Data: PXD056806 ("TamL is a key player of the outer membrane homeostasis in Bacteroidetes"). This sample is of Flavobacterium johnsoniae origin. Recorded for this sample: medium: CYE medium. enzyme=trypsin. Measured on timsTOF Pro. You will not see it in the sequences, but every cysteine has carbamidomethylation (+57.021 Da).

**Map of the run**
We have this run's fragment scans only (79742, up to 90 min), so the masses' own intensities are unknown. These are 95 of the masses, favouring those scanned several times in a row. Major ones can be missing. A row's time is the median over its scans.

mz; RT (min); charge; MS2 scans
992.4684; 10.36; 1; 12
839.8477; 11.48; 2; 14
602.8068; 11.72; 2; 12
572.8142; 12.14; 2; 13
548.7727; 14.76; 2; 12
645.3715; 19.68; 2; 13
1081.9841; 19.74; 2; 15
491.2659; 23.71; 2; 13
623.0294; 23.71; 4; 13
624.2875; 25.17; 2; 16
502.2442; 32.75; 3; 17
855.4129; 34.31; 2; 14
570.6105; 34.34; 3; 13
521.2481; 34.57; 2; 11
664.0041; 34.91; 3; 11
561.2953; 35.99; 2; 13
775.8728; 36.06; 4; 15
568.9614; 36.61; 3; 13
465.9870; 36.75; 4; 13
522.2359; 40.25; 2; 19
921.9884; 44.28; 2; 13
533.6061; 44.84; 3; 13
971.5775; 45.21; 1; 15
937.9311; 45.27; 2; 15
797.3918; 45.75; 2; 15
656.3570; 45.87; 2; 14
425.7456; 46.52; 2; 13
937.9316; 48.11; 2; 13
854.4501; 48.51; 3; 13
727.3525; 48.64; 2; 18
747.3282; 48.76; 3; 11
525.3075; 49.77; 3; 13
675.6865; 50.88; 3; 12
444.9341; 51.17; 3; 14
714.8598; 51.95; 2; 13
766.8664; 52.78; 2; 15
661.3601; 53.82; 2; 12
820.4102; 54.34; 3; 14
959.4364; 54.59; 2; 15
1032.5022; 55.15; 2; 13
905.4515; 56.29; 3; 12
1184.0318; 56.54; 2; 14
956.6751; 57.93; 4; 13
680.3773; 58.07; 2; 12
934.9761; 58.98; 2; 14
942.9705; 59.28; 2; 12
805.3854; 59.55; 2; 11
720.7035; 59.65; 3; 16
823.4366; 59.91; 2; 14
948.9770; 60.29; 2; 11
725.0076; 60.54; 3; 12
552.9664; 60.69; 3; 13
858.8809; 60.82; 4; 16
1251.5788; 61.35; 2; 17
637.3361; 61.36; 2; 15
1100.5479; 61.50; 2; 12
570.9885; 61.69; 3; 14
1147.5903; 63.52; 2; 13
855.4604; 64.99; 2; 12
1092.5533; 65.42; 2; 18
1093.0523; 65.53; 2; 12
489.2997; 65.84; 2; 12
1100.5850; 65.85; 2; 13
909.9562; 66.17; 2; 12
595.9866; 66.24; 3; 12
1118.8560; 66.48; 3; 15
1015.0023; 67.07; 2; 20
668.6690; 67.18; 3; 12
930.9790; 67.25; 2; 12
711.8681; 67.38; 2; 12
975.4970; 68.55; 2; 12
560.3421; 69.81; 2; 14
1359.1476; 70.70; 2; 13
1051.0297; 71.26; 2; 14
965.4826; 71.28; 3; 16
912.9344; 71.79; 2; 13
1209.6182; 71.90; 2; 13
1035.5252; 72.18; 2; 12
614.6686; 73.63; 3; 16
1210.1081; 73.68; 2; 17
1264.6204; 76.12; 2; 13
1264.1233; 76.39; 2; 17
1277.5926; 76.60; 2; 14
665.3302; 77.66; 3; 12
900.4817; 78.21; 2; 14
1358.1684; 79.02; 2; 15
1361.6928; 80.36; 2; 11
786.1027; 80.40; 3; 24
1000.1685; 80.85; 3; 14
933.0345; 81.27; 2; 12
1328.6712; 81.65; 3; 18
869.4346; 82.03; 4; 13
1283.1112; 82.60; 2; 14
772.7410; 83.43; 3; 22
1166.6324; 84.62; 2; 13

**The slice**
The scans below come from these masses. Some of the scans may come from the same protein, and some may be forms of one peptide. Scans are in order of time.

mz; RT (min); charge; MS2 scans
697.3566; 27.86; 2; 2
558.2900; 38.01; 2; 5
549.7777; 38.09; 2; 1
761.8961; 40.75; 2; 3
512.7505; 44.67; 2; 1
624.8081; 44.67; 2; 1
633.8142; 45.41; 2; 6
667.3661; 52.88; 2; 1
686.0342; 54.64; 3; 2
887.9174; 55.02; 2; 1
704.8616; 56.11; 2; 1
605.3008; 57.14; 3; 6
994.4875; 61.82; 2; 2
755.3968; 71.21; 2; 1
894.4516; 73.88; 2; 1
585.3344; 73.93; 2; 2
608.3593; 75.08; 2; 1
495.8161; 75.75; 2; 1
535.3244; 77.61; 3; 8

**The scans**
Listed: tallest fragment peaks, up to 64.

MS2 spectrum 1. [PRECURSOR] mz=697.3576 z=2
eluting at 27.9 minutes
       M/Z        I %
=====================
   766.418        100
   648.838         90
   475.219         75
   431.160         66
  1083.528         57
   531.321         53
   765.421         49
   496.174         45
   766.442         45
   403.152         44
Interpreted peaks:
* 531.321 = y4
* 765.421 = y6 +YA
* 431.160 = b4
Rank 1: SDNNVVYADIKR
Probability correct: 90%
Source protein: Metal-dependent hydrolase, endonuclease/exonuclease/phosphatase family (SAMN05444388_103191, A0A1M5KTS8)

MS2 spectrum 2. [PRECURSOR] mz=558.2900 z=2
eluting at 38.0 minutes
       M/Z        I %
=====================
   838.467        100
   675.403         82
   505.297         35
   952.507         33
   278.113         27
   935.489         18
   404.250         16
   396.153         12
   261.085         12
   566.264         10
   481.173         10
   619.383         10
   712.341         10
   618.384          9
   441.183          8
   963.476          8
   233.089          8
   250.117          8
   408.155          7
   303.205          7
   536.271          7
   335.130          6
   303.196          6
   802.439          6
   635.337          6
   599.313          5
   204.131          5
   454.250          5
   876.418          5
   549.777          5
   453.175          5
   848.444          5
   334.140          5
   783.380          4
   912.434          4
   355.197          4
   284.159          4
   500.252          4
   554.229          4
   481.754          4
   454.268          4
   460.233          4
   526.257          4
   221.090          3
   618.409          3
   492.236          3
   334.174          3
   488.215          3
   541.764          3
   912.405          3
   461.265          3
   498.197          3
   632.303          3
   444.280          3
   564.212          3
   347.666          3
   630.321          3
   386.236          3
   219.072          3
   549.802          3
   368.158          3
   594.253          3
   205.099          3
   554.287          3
Interpreted peaks:
* 204.131 = y2 +GK
* 303.205 = y3 +V
* 404.250 = y4 +T
* 505.297 = y5 +T
* 618.384 = y6 +L
* 675.403 = y7 +G
* 838.467 = y8 +Y
* 952.507 = y9 +N
* 278.113 = b2 +YN
* 441.183 = b3 +Y
* 498.197 = b4 +G
* 712.341 = b6 +LT
* 912.434 = b8 +TV
* 386.236 = y4-18
* 935.489 = y9-17
* 261.085 = b2-17
* 481.173 = b4-17
* 594.253 = b5-17
* 250.117 = a2
* 549.777 = precursor-17^2
* 221.090 = int YG
* 334.174 = int YGL
Rank 1: YNYGLTTVGK
Probability correct: 99%
Source protein: Outer membrane protein beta-barrel domain-containing protein (Fjoh_2314, A5FHH3)

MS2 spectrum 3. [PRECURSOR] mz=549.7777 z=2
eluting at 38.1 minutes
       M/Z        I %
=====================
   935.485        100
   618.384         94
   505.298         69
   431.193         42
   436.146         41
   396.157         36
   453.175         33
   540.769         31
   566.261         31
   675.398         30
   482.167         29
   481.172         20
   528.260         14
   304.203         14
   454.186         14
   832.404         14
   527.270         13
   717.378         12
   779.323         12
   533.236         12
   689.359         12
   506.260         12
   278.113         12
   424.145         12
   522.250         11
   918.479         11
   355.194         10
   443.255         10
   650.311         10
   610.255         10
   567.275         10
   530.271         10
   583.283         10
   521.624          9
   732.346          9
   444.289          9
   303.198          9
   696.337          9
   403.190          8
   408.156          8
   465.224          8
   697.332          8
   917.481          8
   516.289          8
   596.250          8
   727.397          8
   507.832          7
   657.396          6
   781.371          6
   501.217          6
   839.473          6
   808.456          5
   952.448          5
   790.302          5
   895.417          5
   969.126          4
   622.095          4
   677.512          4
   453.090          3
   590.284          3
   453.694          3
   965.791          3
Compared with scan 2, the neutral mass is about 17.02 Da lighter. The peaks in common include that scan's y3, y5, y6 and y7. Shifted by that mass: that scan's b4 to 481.172, b8 to 895.417, y9 to 935.485.
Interpreted peaks:
* 303.198 = y3 +VGK
* 505.298 = y5 +TT
* 618.384 = y6 +L
* 675.398 = y7 +G
* 935.485 = y9 +N[Ammonia-loss]Y
* 424.145 = b3 +YN[Ammonia-loss]Y
* 481.172 = b4 +G
* 895.417 = b8
* 952.448 = b9 +G
* 657.396 = y7-18
* 917.481 = y9-18
* 779.323 = b7-17
* 396.157 = a3
* 453.175 = a4
* 540.769 = precursor-18^2
* 431.193 = int N[Ammonia-loss]YGL
Rank 1: YN[Ammonia-loss]YGLTTVGK
Probability correct: 55%
Other contenders: other (confidence 45%)
Source protein: Outer membrane protein beta-barrel domain-containing protein (Fjoh_2314, A5FHH3), if the peptide is right

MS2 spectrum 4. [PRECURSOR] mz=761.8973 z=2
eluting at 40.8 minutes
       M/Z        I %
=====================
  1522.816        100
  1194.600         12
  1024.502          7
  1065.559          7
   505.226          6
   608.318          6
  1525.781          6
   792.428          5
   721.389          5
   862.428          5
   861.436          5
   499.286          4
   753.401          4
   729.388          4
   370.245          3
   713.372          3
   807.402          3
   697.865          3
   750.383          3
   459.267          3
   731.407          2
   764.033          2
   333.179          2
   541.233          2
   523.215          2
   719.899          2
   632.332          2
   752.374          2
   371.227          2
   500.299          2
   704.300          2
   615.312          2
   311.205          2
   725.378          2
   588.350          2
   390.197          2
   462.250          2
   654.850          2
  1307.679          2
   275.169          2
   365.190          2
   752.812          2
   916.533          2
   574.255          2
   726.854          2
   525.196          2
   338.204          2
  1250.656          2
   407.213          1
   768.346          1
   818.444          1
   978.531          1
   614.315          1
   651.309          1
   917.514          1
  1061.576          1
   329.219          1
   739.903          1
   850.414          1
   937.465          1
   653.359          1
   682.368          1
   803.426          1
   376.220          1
Interpreted peaks:
* 333.179 = y3 +DAK
* 390.197 = y4 +G
* 505.226 = y5 +D
* 861.436 = y9
* 1024.502 = y10 +Y
* 697.865 = y13^2 +KLE
* 370.245 = b4
* 499.286 = b5 +E
Rank 1: GAKLEYSGLVDGDAK
Probability correct: 90%
Source protein: Outer membrane protein beta-barrel domain-containing protein (Fjoh_2314, A5FHH3)
Probable second peptide in the scan: SKLESSVAITTMGAK, 2+, precursor 761.91. Ions: b3 329.219, y7 721.389, y8 792.428, y10 978.531, y11 1065.559, y12 1194.600

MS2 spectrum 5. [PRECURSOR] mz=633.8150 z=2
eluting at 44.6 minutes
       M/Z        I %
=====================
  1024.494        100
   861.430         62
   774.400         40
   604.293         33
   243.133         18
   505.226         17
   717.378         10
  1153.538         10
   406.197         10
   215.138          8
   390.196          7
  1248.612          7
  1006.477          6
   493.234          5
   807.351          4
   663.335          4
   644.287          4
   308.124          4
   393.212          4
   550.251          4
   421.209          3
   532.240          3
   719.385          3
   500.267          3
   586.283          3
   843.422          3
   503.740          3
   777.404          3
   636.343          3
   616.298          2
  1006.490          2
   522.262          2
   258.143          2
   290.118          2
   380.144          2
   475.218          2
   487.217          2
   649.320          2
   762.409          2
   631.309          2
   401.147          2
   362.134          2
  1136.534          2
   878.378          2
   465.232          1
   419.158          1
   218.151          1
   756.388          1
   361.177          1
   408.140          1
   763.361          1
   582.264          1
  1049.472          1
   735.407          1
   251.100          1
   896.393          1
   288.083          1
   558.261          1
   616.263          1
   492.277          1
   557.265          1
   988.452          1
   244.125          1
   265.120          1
Relative to scan 4, this peptide measures about 256.16 Da lighter. Recurring here: scan 4's y4, y5, y9 and y10.
Interpreted peaks:
* 218.151 = y2 +AK
* 390.196 = y4 +GD
* 505.226 = y5 +D
* 604.293 = y6 +V
* 717.378 = y7 +L
* 774.400 = y8 +G
* 861.430 = y9 +S
* 1024.494 = y10 +Y
* 1153.538 = y11 +E
* 243.133 = b2 +LE
* 406.197 = b3 +Y
* 493.234 = b4 +S
* 550.251 = b5 +G
* 663.335 = b6 +L
* 762.409 = b7 +V
* 1049.472 = b10 +DGD
* 487.217 = y5-18
* 586.283 = y6-18
* 756.388 = y8-18
* 843.422 = y9-18
* 1006.490 = y10-18
* 475.218 = b4-18
* 532.240 = b5-18
* 215.138 = a2
* 465.232 = a4
* 251.100 = int YS
* 258.143 = int SGL
* 288.083 = int DGD
* 308.124 = int YSG
* 362.134 = int EYS-18
* 380.144 = int EYS
* 421.209 = int YSGL
Rank 1: LEYSGLVDGDAK
Probability correct: 99%
Source protein: Outer membrane protein beta-barrel domain-containing protein (Fjoh_2314, A5FHH3)

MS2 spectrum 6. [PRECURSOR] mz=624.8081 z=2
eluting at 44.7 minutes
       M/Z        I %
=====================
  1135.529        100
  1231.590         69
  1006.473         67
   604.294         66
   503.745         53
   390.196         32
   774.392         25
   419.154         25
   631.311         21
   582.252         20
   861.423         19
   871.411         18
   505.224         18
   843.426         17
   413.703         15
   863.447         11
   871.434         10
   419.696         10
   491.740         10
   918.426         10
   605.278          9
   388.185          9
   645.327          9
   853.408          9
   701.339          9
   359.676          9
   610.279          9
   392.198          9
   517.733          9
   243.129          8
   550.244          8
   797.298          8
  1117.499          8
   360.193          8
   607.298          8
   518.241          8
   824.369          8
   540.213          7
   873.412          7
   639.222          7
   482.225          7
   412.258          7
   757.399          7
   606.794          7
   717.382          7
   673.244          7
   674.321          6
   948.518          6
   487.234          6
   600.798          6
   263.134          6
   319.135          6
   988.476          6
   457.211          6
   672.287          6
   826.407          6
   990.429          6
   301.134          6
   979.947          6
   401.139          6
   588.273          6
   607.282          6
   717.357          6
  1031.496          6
Compared with scan 5, the neutral mass is about 18.01 Da lighter. Recurring here: scan 5's y4, y5, y6, y7 and y8. Moved by the same mass: that scan's b6 to 645.327, y9 to 843.426, y10 to 1006.473, y11 to 1135.529.
Interpreted peaks:
* 390.196 = y4
* 505.224 = y5 +D
* 604.294 = y6 +V
* 717.382 = y7 +L
* 774.392 = y8 +G
* 843.426 = y9 +S[Dehydrated]
* 1006.473 = y10 +Y
* 503.745 = y10^2
* 1135.529 = y11 +E
* 645.327 = b6
* 826.407 = y9-17
* 413.703 = y9-17^2
* 988.476 = y10-18
* 1117.499 = y11-18
* 388.185 = b3-18
* 457.211 = b4-18
* 419.154 = int EYS[Dehydrated]G
Rank 1: LEYS[Dehydrated]GLVDGDAK
Probability correct: 75%
Other contenders: other (confidence 25%)
Source protein: Outer membrane protein beta-barrel domain-containing protein (Fjoh_2314, A5FHH3), if the peptide is right

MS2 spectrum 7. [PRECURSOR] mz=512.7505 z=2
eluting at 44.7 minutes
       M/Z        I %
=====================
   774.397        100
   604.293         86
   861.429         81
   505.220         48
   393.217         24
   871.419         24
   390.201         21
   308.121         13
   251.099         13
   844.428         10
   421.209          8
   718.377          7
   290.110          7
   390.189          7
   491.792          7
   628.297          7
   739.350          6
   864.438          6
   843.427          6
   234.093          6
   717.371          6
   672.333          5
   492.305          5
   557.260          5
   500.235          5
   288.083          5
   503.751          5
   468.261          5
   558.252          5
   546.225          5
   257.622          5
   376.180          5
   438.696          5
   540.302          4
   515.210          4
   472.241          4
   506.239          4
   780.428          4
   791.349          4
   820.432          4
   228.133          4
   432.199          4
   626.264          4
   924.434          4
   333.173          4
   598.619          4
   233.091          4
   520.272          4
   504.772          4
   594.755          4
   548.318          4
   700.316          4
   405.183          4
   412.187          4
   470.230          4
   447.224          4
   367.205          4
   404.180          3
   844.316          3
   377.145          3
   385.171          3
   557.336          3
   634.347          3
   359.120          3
Against scan 5, the neutral mass is about 242.13 Da lighter. Shared peaks include that scan's y4, y5, y6, y7, y8 and y9. Shifted by that mass: that scan's b4 to 251.099 (b2 here), b5 to 308.121 (b3 here), b6 to 421.209 (b4 here), b7 to 520.272 (b5 here).
Interpreted peaks:
* 333.173 = y3 +DAK
* 390.201 = y4 +G
* 505.220 = y5 +D
* 604.293 = y6 +V
* 717.371 = y7 +L
* 774.397 = y8 +G
* 861.429 = y9 +S
* 251.099 = b2 +YS
* 308.121 = b3 +G
* 421.209 = b4 +L
* 520.272 = b5 +V
* 843.427 = y9-18
* 233.091 = b2-18
* 290.110 = b3-18
* 503.751 = precursor-18^2
* 288.083 = int DGD
Rank 1: YSGLVDGDAK
Probability correct: 99%
Source protein: Outer membrane protein beta-barrel domain-containing protein (Fjoh_2314, A5FHH3)

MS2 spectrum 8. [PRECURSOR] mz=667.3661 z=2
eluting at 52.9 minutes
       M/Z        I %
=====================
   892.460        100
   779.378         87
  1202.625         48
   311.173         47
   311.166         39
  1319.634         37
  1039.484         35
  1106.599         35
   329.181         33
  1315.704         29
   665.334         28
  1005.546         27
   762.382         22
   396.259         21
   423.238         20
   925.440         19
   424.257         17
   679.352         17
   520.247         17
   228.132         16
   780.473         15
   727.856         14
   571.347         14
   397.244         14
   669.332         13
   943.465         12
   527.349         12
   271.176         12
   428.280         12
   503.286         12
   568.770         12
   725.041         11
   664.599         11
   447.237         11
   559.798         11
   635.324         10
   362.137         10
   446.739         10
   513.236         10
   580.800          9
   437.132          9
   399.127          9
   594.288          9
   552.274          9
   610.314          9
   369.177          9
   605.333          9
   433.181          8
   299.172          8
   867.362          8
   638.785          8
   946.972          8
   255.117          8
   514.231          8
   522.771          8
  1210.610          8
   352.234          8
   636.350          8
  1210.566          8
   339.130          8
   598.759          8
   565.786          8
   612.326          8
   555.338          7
Interpreted peaks:
* 423.238 = y3 +FTR
* 665.334 = y5 +NQ
* 779.378 = y6 +N
* 892.460 = y7 +I
* 446.739 = y7^2
* 1005.546 = y8 +I
* 503.286 = y8^2
* 1106.599 = y9 +T
* 228.132 = b2 +IN
* 329.181 = b3 +T
* 1202.625 = y10-18
* 311.173 = b3-18
* 424.257 = b4-18
* 447.237 = y7^2 iso1
Rank 1: INTIINNQFTR
Probability correct: 99%
Source protein: Secretion system C-terminal sorting domain-containing protein (Fjoh_3296, A5FEQ3)

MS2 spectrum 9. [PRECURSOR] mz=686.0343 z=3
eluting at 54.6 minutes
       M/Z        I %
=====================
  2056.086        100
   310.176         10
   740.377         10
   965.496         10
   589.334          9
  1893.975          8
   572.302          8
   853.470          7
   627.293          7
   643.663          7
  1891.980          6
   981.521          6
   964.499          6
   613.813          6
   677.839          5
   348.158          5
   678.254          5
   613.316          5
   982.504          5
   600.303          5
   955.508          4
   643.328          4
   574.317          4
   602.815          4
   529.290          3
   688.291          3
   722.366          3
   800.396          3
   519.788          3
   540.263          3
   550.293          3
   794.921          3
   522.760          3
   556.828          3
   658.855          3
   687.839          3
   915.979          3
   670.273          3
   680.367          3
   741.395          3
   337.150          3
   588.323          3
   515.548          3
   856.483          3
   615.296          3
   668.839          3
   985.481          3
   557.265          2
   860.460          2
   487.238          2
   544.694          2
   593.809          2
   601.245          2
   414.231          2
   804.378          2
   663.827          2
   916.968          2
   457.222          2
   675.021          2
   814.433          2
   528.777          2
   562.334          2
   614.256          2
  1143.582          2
Interpreted peaks:
* 310.176 = y2 +YK
* 540.263 = y4 +TE
* 627.293 = y5 +S
* 740.377 = y6 +L
* 853.470 = y7 +I
* 982.504 = y8 +E
* 613.316 = y10^2 +DK
* 677.839 = y11^2 +E
* 915.979 = y15^2
* 964.499 = y16^2 +P
* 589.334 = b5
* 658.855 = b11^2
* 955.508 = b16^2
* 722.366 = y6-18
* 965.496 = y8-17
* 668.839 = y11-18^2
* 572.302 = b5-17
* 814.433 = b7-17
* 529.290 = b9-17^2
* 593.809 = b10-17^2
* 1891.980 = b16-18
* 680.367 = precursor-17^3
* 2056.086 = precursor
* 613.813 = y10^2 iso1
Rank 1: KPSYILEDKEILSTEYK
Probability correct: 99%
Source protein: Putative beta-lactamase-inhibitor-like, PepSY-like (SAMN05444388_10388, A0A1M5KIF4)

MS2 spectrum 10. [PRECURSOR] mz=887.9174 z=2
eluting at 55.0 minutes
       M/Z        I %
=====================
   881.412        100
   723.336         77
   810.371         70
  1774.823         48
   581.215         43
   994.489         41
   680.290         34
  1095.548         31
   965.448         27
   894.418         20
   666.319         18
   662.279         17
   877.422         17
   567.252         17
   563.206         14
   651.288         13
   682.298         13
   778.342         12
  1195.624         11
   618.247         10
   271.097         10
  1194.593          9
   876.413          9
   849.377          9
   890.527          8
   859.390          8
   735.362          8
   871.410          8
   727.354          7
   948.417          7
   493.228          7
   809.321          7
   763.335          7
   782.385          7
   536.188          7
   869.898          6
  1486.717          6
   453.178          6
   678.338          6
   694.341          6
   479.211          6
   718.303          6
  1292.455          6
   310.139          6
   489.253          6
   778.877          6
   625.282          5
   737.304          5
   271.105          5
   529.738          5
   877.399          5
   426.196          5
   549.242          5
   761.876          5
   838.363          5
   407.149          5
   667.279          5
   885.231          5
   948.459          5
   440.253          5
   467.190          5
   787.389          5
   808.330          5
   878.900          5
Interpreted peaks:
* 567.252 = y4
* 666.319 = y5 +V
* 723.336 = y6 +G
* 810.371 = y7 +S
* 881.412 = y8 +A
* 994.489 = y9 +L
* 1095.548 = y10 +T
* 1194.593 = y11 +V
* 1486.717 = y13 +YE
* 787.389 = y14^2 +S
* 581.215 = b5
* 680.290 = b6 +V
* 894.418 = b8 +TL
* 965.448 = b9 +A
* 549.242 = y4-18
* 735.362 = y13-17^2
* 778.877 = y14-17^2
* 271.105 = b3-18
* 563.206 = b5-18
* 662.279 = b6-18
* 763.335 = b7-18
* 876.413 = b8-18
* 877.399 = b8-17
* 948.417 = b9-17
* 878.900 = precursor-18^2
* 1774.823 = precursor
* 479.211 = int SYEV
* 493.228 = int YEVT
Rank 1: NSSYEVTLASGVYNDR
Probability correct: 99%
Source protein: Secretion system C-terminal sorting domain-containing protein (Fjoh_3296, A5FEQ3)

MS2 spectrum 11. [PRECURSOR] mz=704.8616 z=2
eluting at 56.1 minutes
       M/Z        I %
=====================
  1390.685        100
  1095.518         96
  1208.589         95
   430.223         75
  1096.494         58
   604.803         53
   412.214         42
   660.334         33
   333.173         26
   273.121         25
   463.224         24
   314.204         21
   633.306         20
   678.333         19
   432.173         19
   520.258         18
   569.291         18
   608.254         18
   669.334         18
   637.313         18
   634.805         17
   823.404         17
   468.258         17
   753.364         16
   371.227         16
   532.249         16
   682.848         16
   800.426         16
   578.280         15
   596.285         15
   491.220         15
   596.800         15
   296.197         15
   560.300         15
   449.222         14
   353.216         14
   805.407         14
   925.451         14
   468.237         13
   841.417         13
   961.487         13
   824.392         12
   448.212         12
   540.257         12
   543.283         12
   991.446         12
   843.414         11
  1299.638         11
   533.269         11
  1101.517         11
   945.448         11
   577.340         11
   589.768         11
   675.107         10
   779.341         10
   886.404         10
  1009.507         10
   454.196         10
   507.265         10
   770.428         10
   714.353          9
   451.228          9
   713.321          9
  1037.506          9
Interpreted peaks: no ion series assigned
Rank 1: none found

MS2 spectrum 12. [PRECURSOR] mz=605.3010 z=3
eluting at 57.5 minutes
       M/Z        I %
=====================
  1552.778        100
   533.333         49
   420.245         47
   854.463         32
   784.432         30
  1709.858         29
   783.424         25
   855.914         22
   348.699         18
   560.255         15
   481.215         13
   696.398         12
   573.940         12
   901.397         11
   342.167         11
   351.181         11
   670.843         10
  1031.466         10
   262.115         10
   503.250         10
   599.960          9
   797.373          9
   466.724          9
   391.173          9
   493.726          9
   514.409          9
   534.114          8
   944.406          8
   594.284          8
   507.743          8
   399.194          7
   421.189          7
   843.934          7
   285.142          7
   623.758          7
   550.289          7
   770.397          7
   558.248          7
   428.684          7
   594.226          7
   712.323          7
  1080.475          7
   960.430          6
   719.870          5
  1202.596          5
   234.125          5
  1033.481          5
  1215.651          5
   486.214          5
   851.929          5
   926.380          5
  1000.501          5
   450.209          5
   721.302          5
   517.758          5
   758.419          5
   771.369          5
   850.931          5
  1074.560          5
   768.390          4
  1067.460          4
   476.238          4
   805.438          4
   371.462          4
Interpreted peaks:
* 420.245 = y4
* 533.333 = y5 +L
* 696.398 = y6 +Y
* 348.699 = y6^2
* 783.424 = y7 +S
* 854.463 = y8 +A
* 1074.560 = y10 +GY
* 1202.596 = y12 +AG
* 719.870 = y14^2 +VH
* 1552.778 = y15 +N
* 262.115 = b2 +NF
* 342.167 = b6^2
* 797.373 = b8 +GG
* 399.194 = b8^2
* 960.430 = b9 +Y
* 1031.466 = b10 +A
* 1000.501 = y9-17
* 768.390 = y15-17^2
* 594.284 = b5-18
* 234.125 = a2
Rank 1: NFNVHAGGYASYLVSSK
Probability correct: 99%
Source protein: Outer membrane protein beta-barrel domain-containing protein (Fjoh_2314, A5FHH3)

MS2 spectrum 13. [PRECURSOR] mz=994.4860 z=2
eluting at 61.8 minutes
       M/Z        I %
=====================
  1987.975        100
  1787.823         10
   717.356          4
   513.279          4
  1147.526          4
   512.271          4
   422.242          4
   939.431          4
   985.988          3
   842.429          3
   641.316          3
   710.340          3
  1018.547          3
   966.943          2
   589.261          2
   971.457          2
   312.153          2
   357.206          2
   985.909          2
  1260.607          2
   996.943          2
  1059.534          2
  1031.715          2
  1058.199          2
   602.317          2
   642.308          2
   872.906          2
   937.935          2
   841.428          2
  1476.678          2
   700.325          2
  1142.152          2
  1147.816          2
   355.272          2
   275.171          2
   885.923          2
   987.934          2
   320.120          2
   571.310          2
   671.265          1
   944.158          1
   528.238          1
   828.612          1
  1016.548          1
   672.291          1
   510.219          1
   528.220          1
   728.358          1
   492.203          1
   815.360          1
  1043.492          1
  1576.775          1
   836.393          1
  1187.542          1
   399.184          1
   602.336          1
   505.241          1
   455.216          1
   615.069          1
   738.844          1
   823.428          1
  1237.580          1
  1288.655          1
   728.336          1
Interpreted peaks:
* 275.171 = y2 +QK
* 602.317 = y5 +NVN
* 717.356 = y6 +D
* 1147.526 = y10
* 1260.607 = y11 +I
* 1476.678 = y13 +SE
* 738.844 = y13^2
* 1787.823 = y16 +PDV
* 937.935 = y17^2 +S
* 512.271 = b5
* 728.336 = b7 +SE
* 841.428 = b8 +I
* 1043.492 = b10 +SD
* 700.325 = y6-17
* 710.340 = b7-18
* 823.428 = b8-18
Rank 1: ISPDVSEISDDIDNVNQK
Probability correct: 90%
Source protein: Metal-dependent hydrolase, endonuclease/exonuclease/phosphatase family (SAMN05444388_103191, A0A1M5KTS8)

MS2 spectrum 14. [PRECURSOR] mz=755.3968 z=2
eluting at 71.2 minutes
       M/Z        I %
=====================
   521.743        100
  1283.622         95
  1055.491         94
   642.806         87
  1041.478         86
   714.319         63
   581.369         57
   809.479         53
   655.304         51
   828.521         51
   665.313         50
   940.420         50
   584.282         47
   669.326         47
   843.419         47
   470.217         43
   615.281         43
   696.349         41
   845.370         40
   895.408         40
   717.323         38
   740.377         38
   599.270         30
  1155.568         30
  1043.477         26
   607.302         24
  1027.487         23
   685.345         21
Interpreted peaks: no ion series assigned
Rank 1: unassigned

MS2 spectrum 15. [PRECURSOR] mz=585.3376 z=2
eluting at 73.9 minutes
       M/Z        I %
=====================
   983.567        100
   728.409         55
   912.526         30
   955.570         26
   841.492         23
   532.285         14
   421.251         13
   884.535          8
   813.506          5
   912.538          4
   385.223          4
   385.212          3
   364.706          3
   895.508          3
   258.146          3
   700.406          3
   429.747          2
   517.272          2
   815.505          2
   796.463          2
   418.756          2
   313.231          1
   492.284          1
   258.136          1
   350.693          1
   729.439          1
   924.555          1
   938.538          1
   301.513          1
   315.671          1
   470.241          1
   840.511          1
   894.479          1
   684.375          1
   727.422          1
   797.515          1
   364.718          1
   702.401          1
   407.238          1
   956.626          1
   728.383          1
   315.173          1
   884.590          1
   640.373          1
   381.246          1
Interpreted peaks: no ion series assigned
Rank 1: unknown

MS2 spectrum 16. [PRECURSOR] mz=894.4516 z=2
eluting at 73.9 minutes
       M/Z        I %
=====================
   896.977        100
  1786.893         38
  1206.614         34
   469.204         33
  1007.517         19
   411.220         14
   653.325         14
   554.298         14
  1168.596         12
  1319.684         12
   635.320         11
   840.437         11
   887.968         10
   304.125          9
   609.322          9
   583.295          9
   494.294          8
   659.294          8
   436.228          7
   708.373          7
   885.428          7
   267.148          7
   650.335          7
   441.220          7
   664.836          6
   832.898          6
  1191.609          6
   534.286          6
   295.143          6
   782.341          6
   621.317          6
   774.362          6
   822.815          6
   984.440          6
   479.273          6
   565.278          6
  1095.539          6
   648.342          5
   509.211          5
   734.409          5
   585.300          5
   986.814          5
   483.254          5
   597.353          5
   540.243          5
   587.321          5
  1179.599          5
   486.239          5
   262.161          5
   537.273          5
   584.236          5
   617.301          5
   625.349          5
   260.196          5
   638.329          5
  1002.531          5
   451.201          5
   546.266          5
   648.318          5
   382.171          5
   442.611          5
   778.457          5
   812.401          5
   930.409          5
Interpreted peaks:
* 260.196 = y2 +LK
* 778.457 = y6
* 1007.517 = y8 +DN
* 1206.614 = y10 +AQ
* 1319.684 = y11 +I
* 469.204 = b4
* 653.325 = b6 +IA
* 304.125 = b3-18
* 451.201 = b4-18
* 635.320 = b6-18
* 885.428 = precursor-18^2
* 382.171 = int SFF
Rank 1: SSFFIAQDNYNQLLK
Probability correct: 90%
Source protein: Secretion system C-terminal sorting domain-containing protein (Fjoh_3296, A5FEQ3)

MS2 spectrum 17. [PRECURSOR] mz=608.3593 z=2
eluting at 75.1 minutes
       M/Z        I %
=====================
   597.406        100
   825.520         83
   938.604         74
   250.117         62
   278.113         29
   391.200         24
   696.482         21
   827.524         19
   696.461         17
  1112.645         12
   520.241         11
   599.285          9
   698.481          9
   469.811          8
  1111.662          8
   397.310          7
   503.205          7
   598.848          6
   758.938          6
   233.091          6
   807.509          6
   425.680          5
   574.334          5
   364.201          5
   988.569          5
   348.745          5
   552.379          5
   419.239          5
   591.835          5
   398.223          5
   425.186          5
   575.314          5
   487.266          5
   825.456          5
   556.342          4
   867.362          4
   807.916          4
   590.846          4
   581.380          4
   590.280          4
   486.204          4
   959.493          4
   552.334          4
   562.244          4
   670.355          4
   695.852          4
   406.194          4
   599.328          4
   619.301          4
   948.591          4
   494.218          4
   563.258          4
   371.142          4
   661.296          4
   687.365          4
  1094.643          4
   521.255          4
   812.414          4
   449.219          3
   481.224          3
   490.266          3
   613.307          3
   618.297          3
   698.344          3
Interpreted peaks:
* 597.406 = y5
* 696.482 = y6 +V
* 348.745 = y6^2
* 825.520 = y7 +E
* 938.604 = y8 +I
* 469.811 = y8^2
* 278.113 = b2 +NY
* 391.200 = b3 +I
* 520.241 = b4 +E
* 619.301 = b5 +V
* 807.509 = y7-18
* 503.205 = b4-17
* 698.344 = b6-18
* 812.414 = b7-17
* 250.117 = a2
Rank 1: NYIEVPLLVR
Probability correct: 70%
Other contenders: other (confidence 30%)
Source protein: Outer membrane protein beta-barrel domain-containing protein (Fjoh_2314, A5FHH3), if the peptide is right

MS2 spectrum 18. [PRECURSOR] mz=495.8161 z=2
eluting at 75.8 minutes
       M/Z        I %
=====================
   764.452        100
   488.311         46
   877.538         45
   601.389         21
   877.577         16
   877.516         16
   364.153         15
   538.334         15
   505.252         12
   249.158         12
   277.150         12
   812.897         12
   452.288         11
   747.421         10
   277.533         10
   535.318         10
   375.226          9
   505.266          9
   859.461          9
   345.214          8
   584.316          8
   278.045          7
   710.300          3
Interpreted peaks:
* 375.226 = y3 +DKI
* 488.311 = y4 +L
* 601.389 = y5 +I
* 764.452 = y6 +Y
* 877.538 = y7 +L
* 747.421 = y6-17
* 505.266 = int YILD
Rank 1: ILYILDKI
Probability correct: 99%
Source protein: Predicted ATPase (SAMN05444388_103118, A0A1M5KL26)

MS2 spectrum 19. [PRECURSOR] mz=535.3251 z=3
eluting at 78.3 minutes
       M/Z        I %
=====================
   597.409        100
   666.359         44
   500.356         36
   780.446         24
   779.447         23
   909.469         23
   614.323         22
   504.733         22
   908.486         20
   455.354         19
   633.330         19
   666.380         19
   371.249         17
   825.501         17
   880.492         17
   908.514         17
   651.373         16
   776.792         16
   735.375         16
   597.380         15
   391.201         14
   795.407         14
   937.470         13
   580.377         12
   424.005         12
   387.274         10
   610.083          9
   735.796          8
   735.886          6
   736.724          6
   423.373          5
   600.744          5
Interpreted peaks:
* 387.274 = y3 +LVR
* 500.356 = y4 +L
* 597.409 = y5 +P
* 666.359 = b5
* 779.447 = b6 +I
* 908.486 = b7 +E
* 580.377 = y5-17
* 371.249 = b3-18
* 880.492 = a7
Rank 1: FKLNYIEVPLLVR
Probability correct: 99%
Source protein: Outer membrane protein beta-barrel domain-containing protein (Fjoh_2314, A5FHH3)

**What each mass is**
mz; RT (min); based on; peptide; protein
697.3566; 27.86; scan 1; SDNNVVYADIKR; Metal-dependent hydrolase, endonuclease/exonuclease/phosphatase family (A0A1M5KTS8)
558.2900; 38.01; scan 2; YNYGLTTVGK; Outer membrane protein beta-barrel domain-containing protein (A5FHH3)
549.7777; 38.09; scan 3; YN[Ammonia-loss]YGLTTVGK (uncertain); Outer membrane protein beta-barrel domain-containing protein (A5FHH3), if the peptide is right
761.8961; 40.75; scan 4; GAKLEYSGLVDGDAK; Outer membrane protein beta-barrel domain-containing protein (A5FHH3)
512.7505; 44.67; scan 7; YSGLVDGDAK; Outer membrane protein beta-barrel domain-containing protein (A5FHH3)
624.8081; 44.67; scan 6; LEYS[Dehydrated]GLVDGDAK (uncertain); Outer membrane protein beta-barrel domain-containing protein (A5FHH3), if the peptide is right
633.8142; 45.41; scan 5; LEYSGLVDGDAK; Outer membrane protein beta-barrel domain-containing protein (A5FHH3)
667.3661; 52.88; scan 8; INTIINNQFTR; Secretion system C-terminal sorting domain-containing protein (A5FEQ3)
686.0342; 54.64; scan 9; KPSYILEDKEILSTEYK; Putative beta-lactamase-inhibitor-like, PepSY-like (A0A1M5KIF4)
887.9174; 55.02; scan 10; NSSYEVTLASGVYNDR; Secretion system C-terminal sorting domain-containing protein (A5FEQ3)
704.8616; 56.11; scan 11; unknown; -
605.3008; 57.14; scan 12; NFNVHAGGYASYLVSSK; Outer membrane protein beta-barrel domain-containing protein (A5FHH3)
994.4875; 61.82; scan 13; ISPDVSEISDDIDNVNQK; Metal-dependent hydrolase, endonuclease/exonuclease/phosphatase family (A0A1M5KTS8)
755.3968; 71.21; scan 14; unknown; -
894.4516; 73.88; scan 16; SSFFIAQDNYNQLLK; Secretion system C-terminal sorting domain-containing protein (A5FEQ3)
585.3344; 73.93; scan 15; unknown; -
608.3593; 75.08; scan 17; NYIEVPLLVR (uncertain); Outer membrane protein beta-barrel domain-containing protein (A5FHH3), if the peptide is right
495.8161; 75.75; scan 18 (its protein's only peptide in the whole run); ILYILDKI; Predicted ATPase (A0A1M5KL26) (rests on one peptide)
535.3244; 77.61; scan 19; FKLNYIEVPLLVR; Outer membrane protein beta-barrel domain-containing protein (A5FHH3)

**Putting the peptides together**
- Scans 1 and 13: 2 peptides of Metal-dependent hydrolase, endonuclease/exonuclease/phosphatase family (SAMN05444388_103191, A0A1M5KTS8). These scans cover residues 178-189 and 206-223 of its 340 residues.
- Scans 2, 4, 5, 7, 12 and 19: 6 peptides of Outer membrane protein beta-barrel domain-containing protein (Fjoh_2314, A5FHH3). These scans cover residues 86-113, 119-135 and 177-186 of its 214 residues. Scans 3, 6 and 17 may belong here too.
- Scans 8, 10 and 16: 3 peptides of Secretion system C-terminal sorting domain-containing protein (Fjoh_3296, A5FEQ3). These scans cover residues 377-387, 483-498 and 516-530 of its 599 residues.